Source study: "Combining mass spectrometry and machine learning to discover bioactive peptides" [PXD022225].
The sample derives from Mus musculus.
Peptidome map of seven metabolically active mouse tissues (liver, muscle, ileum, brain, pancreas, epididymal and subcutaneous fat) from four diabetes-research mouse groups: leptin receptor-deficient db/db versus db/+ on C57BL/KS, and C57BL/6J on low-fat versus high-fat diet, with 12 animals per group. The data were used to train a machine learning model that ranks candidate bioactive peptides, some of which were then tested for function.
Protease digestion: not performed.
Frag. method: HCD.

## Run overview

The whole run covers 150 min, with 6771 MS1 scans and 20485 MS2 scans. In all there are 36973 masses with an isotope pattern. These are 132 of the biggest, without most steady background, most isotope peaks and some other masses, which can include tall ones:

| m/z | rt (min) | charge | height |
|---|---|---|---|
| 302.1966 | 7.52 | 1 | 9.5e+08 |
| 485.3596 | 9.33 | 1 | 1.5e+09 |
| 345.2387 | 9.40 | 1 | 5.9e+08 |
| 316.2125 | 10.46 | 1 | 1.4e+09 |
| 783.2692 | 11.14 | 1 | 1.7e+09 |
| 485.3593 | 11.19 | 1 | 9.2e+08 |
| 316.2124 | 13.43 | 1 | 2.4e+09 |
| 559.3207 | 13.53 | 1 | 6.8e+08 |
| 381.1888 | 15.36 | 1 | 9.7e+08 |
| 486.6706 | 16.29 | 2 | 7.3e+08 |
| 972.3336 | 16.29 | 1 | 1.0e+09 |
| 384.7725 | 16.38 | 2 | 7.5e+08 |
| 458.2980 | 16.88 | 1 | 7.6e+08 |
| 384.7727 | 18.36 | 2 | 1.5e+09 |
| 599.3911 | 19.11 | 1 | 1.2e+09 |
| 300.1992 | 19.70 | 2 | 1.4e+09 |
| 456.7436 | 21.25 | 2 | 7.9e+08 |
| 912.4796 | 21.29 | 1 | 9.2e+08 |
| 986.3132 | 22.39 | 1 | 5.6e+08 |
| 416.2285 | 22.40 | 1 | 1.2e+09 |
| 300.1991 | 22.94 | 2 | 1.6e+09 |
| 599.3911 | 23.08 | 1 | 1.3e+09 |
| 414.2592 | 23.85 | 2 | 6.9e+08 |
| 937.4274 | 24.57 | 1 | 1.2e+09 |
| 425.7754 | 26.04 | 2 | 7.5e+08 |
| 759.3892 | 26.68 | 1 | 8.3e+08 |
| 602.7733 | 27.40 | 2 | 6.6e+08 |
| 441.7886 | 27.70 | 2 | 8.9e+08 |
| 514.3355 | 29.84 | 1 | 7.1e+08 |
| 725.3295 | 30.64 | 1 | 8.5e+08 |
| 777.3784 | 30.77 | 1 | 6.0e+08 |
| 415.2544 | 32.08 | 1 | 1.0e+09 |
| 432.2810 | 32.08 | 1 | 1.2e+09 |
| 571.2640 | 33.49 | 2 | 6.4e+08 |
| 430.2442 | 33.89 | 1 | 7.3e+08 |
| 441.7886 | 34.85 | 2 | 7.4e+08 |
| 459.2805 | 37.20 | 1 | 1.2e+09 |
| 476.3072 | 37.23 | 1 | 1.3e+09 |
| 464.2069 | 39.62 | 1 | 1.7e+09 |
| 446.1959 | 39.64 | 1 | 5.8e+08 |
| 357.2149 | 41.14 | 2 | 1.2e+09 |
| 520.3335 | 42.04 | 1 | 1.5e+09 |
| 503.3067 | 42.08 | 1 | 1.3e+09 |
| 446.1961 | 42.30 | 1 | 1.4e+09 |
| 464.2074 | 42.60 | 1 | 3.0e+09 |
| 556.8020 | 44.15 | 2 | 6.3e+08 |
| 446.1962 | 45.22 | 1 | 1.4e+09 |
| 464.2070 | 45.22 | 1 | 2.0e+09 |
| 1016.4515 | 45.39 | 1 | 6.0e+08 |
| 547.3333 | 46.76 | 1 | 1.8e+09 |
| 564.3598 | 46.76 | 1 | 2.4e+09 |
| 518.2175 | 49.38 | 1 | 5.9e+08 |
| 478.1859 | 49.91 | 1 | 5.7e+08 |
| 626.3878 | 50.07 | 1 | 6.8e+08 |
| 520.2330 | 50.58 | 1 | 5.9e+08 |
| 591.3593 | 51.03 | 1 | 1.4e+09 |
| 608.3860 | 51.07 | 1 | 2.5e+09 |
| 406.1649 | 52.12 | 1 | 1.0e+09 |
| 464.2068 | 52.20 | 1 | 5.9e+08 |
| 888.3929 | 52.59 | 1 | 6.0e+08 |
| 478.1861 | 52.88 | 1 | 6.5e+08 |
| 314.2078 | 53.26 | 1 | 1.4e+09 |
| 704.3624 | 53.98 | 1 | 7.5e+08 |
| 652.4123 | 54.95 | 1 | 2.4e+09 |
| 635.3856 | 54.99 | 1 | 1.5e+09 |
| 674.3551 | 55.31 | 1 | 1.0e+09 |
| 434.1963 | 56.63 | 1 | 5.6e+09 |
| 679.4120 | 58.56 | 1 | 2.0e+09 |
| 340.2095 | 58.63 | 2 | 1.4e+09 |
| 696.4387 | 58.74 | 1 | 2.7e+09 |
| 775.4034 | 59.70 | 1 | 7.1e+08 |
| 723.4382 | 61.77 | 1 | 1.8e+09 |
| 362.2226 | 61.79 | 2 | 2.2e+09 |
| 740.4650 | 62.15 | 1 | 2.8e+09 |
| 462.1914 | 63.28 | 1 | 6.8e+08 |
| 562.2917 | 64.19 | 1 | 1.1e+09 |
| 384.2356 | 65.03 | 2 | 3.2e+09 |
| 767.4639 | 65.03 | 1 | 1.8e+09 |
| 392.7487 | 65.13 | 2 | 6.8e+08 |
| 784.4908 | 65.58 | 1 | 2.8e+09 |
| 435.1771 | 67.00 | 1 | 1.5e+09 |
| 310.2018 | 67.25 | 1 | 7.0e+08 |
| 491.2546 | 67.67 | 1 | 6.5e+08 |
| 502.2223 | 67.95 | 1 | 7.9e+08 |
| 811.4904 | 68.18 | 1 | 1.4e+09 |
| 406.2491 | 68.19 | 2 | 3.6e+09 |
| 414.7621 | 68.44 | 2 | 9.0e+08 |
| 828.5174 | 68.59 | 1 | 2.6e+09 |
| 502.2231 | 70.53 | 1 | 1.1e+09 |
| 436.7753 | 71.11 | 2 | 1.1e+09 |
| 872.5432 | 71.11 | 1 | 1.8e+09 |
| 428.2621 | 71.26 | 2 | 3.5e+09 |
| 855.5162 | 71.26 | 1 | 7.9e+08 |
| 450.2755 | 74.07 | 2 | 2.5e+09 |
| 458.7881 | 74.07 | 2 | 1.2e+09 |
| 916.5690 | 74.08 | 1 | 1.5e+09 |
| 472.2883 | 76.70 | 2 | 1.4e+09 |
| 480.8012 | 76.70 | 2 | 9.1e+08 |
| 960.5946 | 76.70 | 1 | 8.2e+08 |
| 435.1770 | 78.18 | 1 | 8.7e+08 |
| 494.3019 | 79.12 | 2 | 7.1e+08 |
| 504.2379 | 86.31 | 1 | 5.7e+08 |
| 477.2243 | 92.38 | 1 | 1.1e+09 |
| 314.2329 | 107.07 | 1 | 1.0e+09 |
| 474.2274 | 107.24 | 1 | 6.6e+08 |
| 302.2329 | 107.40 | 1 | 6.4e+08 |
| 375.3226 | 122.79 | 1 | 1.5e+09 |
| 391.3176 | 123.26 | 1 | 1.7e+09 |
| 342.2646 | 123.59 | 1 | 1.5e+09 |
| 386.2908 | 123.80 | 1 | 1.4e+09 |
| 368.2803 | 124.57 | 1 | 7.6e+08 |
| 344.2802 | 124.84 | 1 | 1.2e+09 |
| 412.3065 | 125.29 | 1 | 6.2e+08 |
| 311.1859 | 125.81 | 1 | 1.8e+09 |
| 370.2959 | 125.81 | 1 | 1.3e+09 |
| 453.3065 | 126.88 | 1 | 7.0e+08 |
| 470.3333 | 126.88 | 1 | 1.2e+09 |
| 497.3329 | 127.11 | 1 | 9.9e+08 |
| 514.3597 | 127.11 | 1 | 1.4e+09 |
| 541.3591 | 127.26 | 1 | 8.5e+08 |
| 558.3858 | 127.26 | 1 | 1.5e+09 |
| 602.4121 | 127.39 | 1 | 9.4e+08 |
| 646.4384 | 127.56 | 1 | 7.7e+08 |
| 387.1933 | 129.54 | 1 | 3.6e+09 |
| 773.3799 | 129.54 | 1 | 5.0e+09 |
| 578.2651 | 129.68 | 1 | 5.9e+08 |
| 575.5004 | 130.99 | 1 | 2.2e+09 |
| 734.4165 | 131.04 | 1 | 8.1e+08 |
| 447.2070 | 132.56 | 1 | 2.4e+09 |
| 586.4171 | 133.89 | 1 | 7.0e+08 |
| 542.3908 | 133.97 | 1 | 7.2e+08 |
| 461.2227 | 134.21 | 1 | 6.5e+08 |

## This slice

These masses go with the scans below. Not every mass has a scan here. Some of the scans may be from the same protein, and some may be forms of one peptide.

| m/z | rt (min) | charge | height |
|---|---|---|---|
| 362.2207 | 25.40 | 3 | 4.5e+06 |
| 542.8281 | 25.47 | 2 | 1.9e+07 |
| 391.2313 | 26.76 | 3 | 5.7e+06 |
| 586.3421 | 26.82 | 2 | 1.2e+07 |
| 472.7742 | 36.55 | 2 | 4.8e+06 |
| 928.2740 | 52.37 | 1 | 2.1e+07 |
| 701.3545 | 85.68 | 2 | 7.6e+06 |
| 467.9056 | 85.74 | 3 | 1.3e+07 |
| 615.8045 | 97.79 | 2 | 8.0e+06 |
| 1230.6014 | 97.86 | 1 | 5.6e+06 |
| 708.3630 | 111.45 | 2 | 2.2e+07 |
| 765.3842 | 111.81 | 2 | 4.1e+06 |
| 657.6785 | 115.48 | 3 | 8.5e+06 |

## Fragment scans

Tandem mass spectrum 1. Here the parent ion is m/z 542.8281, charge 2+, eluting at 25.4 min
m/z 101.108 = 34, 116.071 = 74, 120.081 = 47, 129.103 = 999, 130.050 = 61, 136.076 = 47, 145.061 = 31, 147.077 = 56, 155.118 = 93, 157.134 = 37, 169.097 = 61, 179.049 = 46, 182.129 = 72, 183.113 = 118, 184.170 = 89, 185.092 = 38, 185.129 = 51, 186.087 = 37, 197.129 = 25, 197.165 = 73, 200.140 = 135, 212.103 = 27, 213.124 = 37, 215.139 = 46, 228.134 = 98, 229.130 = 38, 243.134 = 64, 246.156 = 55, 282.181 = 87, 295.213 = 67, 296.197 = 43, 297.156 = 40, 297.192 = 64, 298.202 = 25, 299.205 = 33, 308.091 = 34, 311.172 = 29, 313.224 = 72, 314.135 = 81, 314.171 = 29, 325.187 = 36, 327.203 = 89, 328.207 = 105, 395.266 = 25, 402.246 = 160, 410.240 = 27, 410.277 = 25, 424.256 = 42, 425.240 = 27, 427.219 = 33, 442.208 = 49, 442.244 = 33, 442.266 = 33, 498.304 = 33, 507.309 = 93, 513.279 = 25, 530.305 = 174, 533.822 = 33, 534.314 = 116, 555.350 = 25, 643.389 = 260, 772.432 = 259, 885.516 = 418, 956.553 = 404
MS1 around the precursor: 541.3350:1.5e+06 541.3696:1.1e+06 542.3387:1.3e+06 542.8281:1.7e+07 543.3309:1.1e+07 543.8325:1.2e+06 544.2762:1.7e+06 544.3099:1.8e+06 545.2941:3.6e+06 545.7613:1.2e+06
Interpreted peaks: y8 (885.516); y9 (956.553); y6 (643.389); y7 (772.432); y5 (530.305); y4 (402.246); b2 (200.140); b2-NH3 (183.113); prec-NH3++ (534.314); b2-H2O (182.129); b3 (313.224); b3-H2O (295.213); LE internal (243.134); y2 (246.156); AL internal (185.129); LE-CO internal (215.139); b3-NH3 (296.197); b4-H2O (424.256); y2-NH3 (229.130); AL-CO internal (157.134); QG internal (186.087); a1 (101.108); b9++ (498.304); prec-H2O++ (533.822); b4 (442.266); ALE internal (314.171); b4-NH3 (425.240); y5-NH3 (513.279); b5 (555.350)
Proposed sequence: KALELQGVRA (confidence 99%)
Protein: Tetratricopeptide repeat protein 36 (Ttc36, Q8VBW8)

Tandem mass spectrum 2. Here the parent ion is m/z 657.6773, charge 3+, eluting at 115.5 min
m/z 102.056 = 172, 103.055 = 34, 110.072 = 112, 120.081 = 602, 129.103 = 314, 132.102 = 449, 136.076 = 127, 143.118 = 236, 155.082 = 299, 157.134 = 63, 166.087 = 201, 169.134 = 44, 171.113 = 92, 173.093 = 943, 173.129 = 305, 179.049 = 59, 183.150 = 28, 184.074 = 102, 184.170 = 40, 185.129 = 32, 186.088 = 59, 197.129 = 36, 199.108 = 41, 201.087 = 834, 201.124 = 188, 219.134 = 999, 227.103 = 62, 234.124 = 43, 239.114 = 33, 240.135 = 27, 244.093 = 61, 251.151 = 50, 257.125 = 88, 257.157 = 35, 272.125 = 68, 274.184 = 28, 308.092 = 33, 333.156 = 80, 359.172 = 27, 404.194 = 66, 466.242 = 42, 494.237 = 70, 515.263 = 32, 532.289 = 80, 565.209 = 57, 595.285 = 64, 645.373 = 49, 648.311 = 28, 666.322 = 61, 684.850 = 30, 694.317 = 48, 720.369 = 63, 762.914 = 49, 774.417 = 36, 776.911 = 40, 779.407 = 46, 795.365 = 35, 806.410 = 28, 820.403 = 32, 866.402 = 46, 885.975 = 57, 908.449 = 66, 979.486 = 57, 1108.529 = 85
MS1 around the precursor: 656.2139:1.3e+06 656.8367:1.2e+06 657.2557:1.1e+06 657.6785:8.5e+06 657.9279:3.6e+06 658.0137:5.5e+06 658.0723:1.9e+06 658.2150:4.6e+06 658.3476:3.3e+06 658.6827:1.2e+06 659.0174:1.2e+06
Interpreted peaks: y2 (219.134); a2 (173.093); b2 (201.087); imm. F (120.081); y1 (132.102); y2-H2O (201.124); imm. E (102.056); imm. H (110.072); GQA internal (257.125); b11 (1108.529); FGQ internal (333.156); b3 (272.125); FGQA internal (404.194); AL-CO internal (157.134); a7 (666.322); AGD internal (244.093); GQ internal (186.088); b10 (979.486); y17++ (885.975); LH internal (251.151); b7 (694.317); b9 (866.402); b8 (795.365); HT internal (239.114); b16++ (820.403); AL internal (185.129)
Proposed sequence: AEAGDLHTALEKFGQAISL (confidence 99%)
Protein: Tetratricopeptide repeat protein 36 (Ttc36, Q8VBW8)

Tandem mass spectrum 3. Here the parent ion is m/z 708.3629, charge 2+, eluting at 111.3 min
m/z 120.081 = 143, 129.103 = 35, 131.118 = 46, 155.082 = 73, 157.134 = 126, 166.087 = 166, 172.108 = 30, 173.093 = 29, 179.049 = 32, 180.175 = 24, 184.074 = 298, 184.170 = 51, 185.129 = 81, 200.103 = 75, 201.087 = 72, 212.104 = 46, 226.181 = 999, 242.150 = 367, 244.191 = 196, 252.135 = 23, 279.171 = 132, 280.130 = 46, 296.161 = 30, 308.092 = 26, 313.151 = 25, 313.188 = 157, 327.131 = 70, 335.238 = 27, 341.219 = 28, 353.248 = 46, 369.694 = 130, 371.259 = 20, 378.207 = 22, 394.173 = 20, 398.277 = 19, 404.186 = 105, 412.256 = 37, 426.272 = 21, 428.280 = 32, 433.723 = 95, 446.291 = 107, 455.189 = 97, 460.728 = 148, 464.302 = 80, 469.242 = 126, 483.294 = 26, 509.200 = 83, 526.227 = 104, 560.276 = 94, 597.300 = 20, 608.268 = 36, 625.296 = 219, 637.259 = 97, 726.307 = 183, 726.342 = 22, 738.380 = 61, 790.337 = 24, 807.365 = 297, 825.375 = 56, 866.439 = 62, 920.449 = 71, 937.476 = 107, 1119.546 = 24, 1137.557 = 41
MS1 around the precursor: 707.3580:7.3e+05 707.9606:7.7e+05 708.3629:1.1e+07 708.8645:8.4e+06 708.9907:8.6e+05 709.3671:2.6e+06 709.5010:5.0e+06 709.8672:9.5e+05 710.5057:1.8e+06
Interpreted peaks: b8-H2O (807.365); PNDQAV internal (625.296); b7 (726.307); y1 (166.087); LQA internal (313.188); imm. F (120.081); y2 (279.171); PNDQA internal (526.227); PNDQ internal (455.189); b6-H2O (637.259); b5-H2O (509.200); b2 (201.087); b9-H2O (920.449); PND internal (327.131); b8 (825.375); b3-H2O (280.130); b11 (1137.557); QAVL internal (412.256); a2 (173.093); VLQ internal (341.219); TPN internal (313.151); b11-H2O (1119.546); LQAI internal (426.272); b4-H2O (394.173)
Proposed sequence: (+42.01)-GTPNDQAVLQAIF (confidence 90%)
Protein: Tetratricopeptide repeat protein 36 (Ttc36, Q8VBW8)

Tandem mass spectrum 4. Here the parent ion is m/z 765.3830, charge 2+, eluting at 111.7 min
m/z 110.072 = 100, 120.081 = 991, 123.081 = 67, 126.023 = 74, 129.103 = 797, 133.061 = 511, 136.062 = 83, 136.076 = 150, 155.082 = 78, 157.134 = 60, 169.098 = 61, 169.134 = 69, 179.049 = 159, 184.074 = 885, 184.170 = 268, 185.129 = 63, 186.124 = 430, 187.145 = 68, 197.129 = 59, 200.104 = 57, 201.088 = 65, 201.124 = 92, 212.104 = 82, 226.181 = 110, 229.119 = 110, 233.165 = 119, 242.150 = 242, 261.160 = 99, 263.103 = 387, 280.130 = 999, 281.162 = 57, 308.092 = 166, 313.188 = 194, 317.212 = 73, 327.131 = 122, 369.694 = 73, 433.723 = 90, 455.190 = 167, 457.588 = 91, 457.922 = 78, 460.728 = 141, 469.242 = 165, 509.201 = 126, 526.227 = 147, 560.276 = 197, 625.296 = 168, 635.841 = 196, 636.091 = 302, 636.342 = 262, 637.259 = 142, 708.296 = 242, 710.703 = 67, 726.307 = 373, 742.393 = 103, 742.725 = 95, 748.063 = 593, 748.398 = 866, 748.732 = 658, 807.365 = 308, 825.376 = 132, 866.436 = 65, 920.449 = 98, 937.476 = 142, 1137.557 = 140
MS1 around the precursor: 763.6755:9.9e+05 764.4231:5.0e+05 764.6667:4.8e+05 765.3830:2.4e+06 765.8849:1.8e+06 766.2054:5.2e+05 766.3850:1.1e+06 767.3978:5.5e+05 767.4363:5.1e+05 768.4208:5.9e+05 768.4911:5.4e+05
Against scan 3, the neutral mass is about 114.04 Da heavier. Shared peaks include scan 3's b2, b7, b8 and b11. Moved by the same mass: that scan's y1 to 280.130 (y2 here).
Interpreted peaks: y2 (280.130); imm. F (120.081); y1 (133.061); y2-NH3 (263.103); b7 (726.307); b8-H2O (807.365); b7-H2O (708.296); LQA internal (313.188); PNDQAV internal (625.296); PNDQ internal (455.190); PNDQA internal (526.227); b6-H2O (637.259); b11 (1137.557); b8 (825.376); b5-H2O (509.201); PND internal (327.131); b9-H2O (920.449); b2 (201.088)
Proposed sequence: (+42.01)-GTPNDQAVLQAIFN (confidence 90%)
Protein: Tetratricopeptide repeat protein 36 (Ttc36, Q8VBW8)

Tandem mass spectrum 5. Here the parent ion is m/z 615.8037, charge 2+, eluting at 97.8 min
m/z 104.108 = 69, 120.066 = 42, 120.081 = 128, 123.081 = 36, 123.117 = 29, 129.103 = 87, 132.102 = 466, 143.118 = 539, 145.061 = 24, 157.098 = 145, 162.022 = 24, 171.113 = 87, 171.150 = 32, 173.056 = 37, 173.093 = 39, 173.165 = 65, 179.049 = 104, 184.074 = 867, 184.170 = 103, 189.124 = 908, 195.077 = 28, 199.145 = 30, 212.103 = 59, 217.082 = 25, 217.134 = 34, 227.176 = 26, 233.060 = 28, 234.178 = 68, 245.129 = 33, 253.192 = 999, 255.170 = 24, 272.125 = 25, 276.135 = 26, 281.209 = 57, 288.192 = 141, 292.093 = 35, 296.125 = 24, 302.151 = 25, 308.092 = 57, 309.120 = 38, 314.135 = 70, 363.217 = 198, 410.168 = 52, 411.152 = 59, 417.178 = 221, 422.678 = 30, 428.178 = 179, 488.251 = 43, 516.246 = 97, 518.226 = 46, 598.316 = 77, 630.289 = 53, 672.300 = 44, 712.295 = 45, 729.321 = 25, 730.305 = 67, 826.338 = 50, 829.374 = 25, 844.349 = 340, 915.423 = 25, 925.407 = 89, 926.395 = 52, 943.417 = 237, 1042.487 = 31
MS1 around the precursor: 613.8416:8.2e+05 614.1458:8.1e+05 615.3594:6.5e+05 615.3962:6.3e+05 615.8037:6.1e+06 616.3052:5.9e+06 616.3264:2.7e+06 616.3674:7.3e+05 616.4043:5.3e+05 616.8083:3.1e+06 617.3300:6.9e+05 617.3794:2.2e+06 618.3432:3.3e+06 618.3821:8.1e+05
Interpreted peaks: y2 (189.124); y1 (132.102); b8 (844.349); b9 (943.417); PFGD internal (417.178); b4 (428.178); y3 (288.192); imm. F (120.081); PFGDV internal (516.246); b9-H2O (925.407); y2-H2O (171.113); PDT internal (314.135); b4-NH3 (411.152); b2 (212.103); b4-H2O (410.168); b9-NH3 (926.395); b8-H2O (826.338); b7-NH3 (712.295); b6 (672.300); b3-H2O (309.120); b10 (1042.487); b2-NH3 (195.077); PFG internal (302.151); GDV internal (272.125); a9 (915.423); b7 (729.321); PDT-H2O internal (296.125)
Proposed sequence: NPDTPFGDVVGL (confidence 99%)
Protein: Tetratricopeptide repeat protein 36 (Ttc36, Q8VBW8)

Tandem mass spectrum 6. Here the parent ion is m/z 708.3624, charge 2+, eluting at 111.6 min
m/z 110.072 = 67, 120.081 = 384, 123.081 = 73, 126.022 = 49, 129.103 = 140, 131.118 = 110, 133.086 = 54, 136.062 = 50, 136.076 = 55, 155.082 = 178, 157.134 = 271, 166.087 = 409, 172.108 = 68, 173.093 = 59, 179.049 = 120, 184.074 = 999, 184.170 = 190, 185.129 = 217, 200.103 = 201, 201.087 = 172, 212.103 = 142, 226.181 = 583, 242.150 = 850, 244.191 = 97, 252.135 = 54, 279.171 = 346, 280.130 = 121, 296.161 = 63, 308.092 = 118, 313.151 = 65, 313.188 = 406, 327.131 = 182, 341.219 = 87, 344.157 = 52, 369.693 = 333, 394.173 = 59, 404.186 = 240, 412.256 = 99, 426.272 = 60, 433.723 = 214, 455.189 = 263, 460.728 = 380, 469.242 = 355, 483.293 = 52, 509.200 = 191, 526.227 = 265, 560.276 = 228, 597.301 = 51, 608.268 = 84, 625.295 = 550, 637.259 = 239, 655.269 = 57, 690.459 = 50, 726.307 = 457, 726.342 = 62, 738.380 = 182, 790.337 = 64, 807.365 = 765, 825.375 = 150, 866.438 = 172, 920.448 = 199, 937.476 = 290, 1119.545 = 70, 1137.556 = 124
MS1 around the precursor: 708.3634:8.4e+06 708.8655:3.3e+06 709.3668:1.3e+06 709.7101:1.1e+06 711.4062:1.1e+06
Same precursor as scan 3 and at about the same time. Shared peaks include scan 3's b2, b7, b8, b11, y1 and y2.
Interpreted peaks: b8-H2O (807.365); PNDQAV internal (625.295); b7 (726.307); y1 (166.087); LQA internal (313.188); imm. F (120.081); y2 (279.171); PNDQA internal (526.227); PNDQ internal (455.189); b6-H2O (637.259); b9-H2O (920.448); b5-H2O (509.200); PND internal (327.131); b2 (201.087); b8 (825.375); b11 (1137.556); b3-H2O (280.130); QAVL internal (412.256); VLQ internal (341.219); b11-H2O (1119.545); TPN internal (313.151); LQAI internal (426.272); a2 (173.093); b4-H2O (394.173); b6 (655.269)
Proposed sequence: (+42.01)-GTPNDQAVLQAIF (confidence 99%)
Protein: Tetratricopeptide repeat protein 36 (Ttc36, Q8VBW8)

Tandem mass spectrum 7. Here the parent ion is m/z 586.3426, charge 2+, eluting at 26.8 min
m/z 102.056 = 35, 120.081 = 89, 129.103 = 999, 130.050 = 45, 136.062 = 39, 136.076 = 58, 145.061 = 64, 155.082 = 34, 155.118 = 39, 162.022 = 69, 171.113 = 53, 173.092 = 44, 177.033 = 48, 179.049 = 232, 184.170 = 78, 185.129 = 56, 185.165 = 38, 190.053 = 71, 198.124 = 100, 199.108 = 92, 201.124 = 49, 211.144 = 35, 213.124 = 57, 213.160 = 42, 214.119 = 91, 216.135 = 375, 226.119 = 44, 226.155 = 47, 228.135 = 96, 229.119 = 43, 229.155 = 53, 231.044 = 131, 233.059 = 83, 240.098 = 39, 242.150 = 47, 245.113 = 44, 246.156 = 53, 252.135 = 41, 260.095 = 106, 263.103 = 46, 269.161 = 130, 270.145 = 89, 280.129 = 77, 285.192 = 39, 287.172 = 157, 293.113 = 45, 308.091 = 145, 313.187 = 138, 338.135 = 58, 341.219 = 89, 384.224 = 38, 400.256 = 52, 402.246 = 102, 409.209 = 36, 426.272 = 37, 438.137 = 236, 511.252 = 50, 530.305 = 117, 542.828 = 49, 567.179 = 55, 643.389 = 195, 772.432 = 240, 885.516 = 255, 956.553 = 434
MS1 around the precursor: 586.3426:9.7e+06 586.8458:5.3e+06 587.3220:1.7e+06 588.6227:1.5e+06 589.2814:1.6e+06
Against scan 1, this peptide measures about 87.03 Da heavier. Shared peaks include scan 1's y2, y4, y5, y6, y7, y8 and y9. Moved by the same mass: scan 1's b2 to 287.172 (b3 here), b3 to 400.256 (b4 here).
Interpreted peaks: y9 (956.553); b2 (216.135); y8 (885.516); y7 (772.432); y6 (643.389); b3 (287.172); b3-H2O (269.161); y5 (530.305); y4 (402.246); b2-H2O (198.124); b2-NH3 (199.108); b3-NH3 (270.145); y2 (246.156); b4 (400.256); y10++ (542.828); imm. E (102.056)
Proposed sequence: SKALELQGVRA (confidence 99%)
Protein: Tetratricopeptide repeat protein 36 (Ttc36, Q8VBW8)

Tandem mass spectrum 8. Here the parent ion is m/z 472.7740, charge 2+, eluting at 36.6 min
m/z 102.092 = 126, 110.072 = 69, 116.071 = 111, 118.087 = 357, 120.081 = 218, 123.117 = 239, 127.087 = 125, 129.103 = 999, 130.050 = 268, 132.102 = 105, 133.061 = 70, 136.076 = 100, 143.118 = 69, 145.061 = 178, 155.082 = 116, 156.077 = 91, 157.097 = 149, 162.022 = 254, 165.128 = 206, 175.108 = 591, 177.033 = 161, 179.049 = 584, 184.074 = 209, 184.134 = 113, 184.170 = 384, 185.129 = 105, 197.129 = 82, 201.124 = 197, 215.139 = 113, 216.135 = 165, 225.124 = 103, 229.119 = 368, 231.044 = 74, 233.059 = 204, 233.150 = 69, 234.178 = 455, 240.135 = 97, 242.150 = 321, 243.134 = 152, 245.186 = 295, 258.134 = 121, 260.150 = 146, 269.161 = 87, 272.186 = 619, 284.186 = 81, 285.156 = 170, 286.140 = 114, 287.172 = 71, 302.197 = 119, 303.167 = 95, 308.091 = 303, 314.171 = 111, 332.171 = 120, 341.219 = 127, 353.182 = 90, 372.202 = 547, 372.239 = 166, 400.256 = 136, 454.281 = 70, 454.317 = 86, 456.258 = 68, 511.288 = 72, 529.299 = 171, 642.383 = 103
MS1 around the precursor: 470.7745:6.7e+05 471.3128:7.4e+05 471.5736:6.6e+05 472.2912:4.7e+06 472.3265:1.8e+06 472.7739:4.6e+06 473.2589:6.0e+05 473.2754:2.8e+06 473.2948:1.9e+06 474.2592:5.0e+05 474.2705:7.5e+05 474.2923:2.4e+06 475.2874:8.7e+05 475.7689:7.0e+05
Compared with scan 7, this peptide measures about 227.14 Da lighter. The peaks in common include scan 7's b2, b3 and b4. Shifted by that mass: scan 7's y4 to 175.108 (y2 here), y5 to 303.167 (y3 here).
Interpreted peaks: y2 (175.108); y1 (118.087); b5 (529.299); y3-H2O (285.156); b2 (216.135); y2-H2O (157.097); b4 (400.256); y3-NH3 (286.140); b6 (642.383); y3 (303.167); b3-H2O (269.161); b5-H2O (511.288); b3 (287.172)
Proposed sequence: SKALELQGV (confidence 99%)
Protein: Tetratricopeptide repeat protein 36 (Ttc36, Q8VBW8)

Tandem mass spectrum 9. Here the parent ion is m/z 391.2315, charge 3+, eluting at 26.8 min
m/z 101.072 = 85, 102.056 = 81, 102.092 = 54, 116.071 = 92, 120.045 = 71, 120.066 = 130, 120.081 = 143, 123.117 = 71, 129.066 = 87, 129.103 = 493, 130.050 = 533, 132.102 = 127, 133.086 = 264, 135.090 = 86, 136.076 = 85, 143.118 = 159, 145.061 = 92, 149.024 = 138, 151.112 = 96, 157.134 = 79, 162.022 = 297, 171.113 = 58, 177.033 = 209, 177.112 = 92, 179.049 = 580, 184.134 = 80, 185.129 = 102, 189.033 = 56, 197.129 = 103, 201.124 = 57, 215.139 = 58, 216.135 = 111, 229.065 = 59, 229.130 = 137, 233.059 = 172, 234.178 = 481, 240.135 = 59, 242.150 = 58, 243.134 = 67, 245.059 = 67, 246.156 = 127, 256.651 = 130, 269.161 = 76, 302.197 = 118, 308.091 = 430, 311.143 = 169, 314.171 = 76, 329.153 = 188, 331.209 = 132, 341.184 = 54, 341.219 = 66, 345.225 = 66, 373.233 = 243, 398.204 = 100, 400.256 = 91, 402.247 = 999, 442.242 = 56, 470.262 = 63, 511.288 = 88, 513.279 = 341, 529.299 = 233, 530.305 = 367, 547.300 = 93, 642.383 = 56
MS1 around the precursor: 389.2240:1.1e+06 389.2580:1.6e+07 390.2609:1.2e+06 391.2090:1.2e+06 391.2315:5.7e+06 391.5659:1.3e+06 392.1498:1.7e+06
Same neutral mass as scan 7, in a different charge state and at about the same time. The peaks in common include that scan's b2, b4, y2, y4 and y5.
Interpreted peaks: y4 (402.247); y5 (530.305); y5-NH3 (513.279); b5 (529.299); y2-NH3 (229.130); y2 (246.156); b2 (216.135); b4 (400.256); b5-H2O (511.288); imm. Q (101.072); imm. E (102.056); b3-H2O (269.161); ALE internal (314.171); y3 (345.225); b6 (642.383)
Proposed sequence: SKALELQGVRA (confidence 99%)
Protein: Tetratricopeptide repeat protein 36 (Ttc36, Q8VBW8)

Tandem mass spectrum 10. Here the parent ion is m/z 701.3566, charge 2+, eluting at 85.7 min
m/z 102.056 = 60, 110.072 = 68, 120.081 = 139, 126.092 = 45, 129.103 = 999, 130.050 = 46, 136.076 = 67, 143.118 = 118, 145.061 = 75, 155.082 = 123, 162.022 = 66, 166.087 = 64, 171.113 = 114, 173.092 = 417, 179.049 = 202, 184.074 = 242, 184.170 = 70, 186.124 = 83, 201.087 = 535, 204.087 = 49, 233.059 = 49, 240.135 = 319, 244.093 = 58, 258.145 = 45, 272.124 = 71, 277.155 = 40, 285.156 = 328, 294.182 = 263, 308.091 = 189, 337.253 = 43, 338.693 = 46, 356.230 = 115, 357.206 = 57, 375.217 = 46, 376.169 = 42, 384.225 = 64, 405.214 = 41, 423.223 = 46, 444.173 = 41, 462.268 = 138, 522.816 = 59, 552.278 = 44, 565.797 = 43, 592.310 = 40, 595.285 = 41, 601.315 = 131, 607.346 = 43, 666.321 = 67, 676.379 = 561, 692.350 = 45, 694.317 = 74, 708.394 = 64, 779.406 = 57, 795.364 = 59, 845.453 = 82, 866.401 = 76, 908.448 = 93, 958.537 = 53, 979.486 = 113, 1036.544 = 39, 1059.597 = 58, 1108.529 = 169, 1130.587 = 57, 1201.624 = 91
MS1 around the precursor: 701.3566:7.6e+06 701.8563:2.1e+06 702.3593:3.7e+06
Relative to scan 2, this peptide measures about 569.31 Da lighter. Shared peaks include that scan's b2, b3, b7, b8, b9, b10 and b11. Moved by the same mass, divided by the ion's charge: scan 2's y17++ to 601.315 (y11++ here).
Interpreted peaks: b2 (201.087); a2 (173.092); y2 (294.182); b11 (1108.529); imm. F (120.081); y11++ (601.315); b10 (979.486); y11 (1201.624); y7 (845.453); b9 (866.401); b7 (694.317); b3 (272.124); imm. H (110.072); a7 (666.321); y1 (166.087); y6 (708.394); imm. E (102.056); b8 (795.364); AGD internal (244.093); y10 (1130.587); y8 (958.537); y3 (423.223); prec-H2O++ (692.350); y10++ (565.797); y5 (607.346); b5 (444.173); y3-H2O (405.214); y2-NH3 (277.155); y11-H2O++ (592.310)
Proposed sequence: AEAGDLHTALEKF (confidence 99%)
Protein: Tetratricopeptide repeat protein 36 (Ttc36, Q8VBW8)

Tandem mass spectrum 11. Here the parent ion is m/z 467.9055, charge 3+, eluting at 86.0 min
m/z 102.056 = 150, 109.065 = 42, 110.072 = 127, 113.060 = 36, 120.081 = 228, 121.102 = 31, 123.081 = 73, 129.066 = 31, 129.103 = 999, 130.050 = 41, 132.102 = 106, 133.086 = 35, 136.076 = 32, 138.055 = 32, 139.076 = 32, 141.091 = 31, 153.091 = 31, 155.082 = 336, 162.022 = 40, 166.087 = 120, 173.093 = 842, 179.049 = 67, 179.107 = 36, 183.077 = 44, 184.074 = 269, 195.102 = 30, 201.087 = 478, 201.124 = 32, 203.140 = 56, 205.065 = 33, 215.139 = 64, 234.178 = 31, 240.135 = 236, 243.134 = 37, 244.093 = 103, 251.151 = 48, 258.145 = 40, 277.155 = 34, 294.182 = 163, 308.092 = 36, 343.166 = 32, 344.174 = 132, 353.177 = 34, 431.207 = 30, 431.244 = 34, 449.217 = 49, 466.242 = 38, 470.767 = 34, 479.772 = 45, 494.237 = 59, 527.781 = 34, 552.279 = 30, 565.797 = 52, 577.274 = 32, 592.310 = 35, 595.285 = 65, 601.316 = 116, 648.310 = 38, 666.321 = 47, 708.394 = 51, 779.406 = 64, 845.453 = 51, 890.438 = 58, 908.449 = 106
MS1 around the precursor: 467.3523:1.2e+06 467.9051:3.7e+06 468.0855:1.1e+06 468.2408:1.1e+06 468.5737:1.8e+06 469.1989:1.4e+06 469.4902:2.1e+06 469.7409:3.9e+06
The same neutral mass as scan 10, in a different charge state and at about the same time. The peaks in common include scan 10's b2, y1, y2, y6, y7, y10++ and y11++.
Interpreted peaks: a2 (173.093); b2 (201.087); imm. F (120.081); y2 (294.182); imm. E (102.056); imm. H (110.072); y1 (166.087); y11++ (601.316); AGD internal (244.093); y10++ (565.797); y7 (845.453); y6 (708.394); y8++ (479.772); b2-H2O (183.077); y11-H2O++ (592.310); y8-H2O++ (470.767); y2-NH3 (277.155)
Proposed sequence: AEAGDLHTALEKF (confidence 99%)
Protein: Tetratricopeptide repeat protein 36 (Ttc36, Q8VBW8)

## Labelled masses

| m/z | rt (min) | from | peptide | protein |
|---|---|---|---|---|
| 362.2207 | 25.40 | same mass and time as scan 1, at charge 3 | KALELQGVRA | Ttc36 |
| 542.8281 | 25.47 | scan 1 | KALELQGVRA | Ttc36 |
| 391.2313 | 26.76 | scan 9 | SKALELQGVRA | Ttc36 |
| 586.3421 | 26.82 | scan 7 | SKALELQGVRA | Ttc36 |
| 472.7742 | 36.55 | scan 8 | SKALELQGV | Ttc36 |
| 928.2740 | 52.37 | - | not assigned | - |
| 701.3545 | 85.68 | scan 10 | AEAGDLHTALEKF | Ttc36 |
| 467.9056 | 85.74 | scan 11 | AEAGDLHTALEKF | Ttc36 |
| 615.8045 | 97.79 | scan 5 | NPDTPFGDVVGL | Ttc36 |
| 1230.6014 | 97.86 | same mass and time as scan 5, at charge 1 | NPDTPFGDVVGL | Ttc36 |
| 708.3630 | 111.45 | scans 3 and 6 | (+42.01)-GTPNDQAVLQAIF | Ttc36 |
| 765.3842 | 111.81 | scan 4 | (+42.01)-GTPNDQAVLQAIFN | Ttc36 |
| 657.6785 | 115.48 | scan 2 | AEAGDLHTALEKFGQAISL | Ttc36 |

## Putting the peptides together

- Scans 1, 2, 3, 4, 5, 6, 7, 8, 9, 10 and 11: 8 peptides of Tetratricopeptide repeat protein 36 (Ttc36, Q8VBW8). These scans cover residues 2-26 and 48-77 of its 186 residues.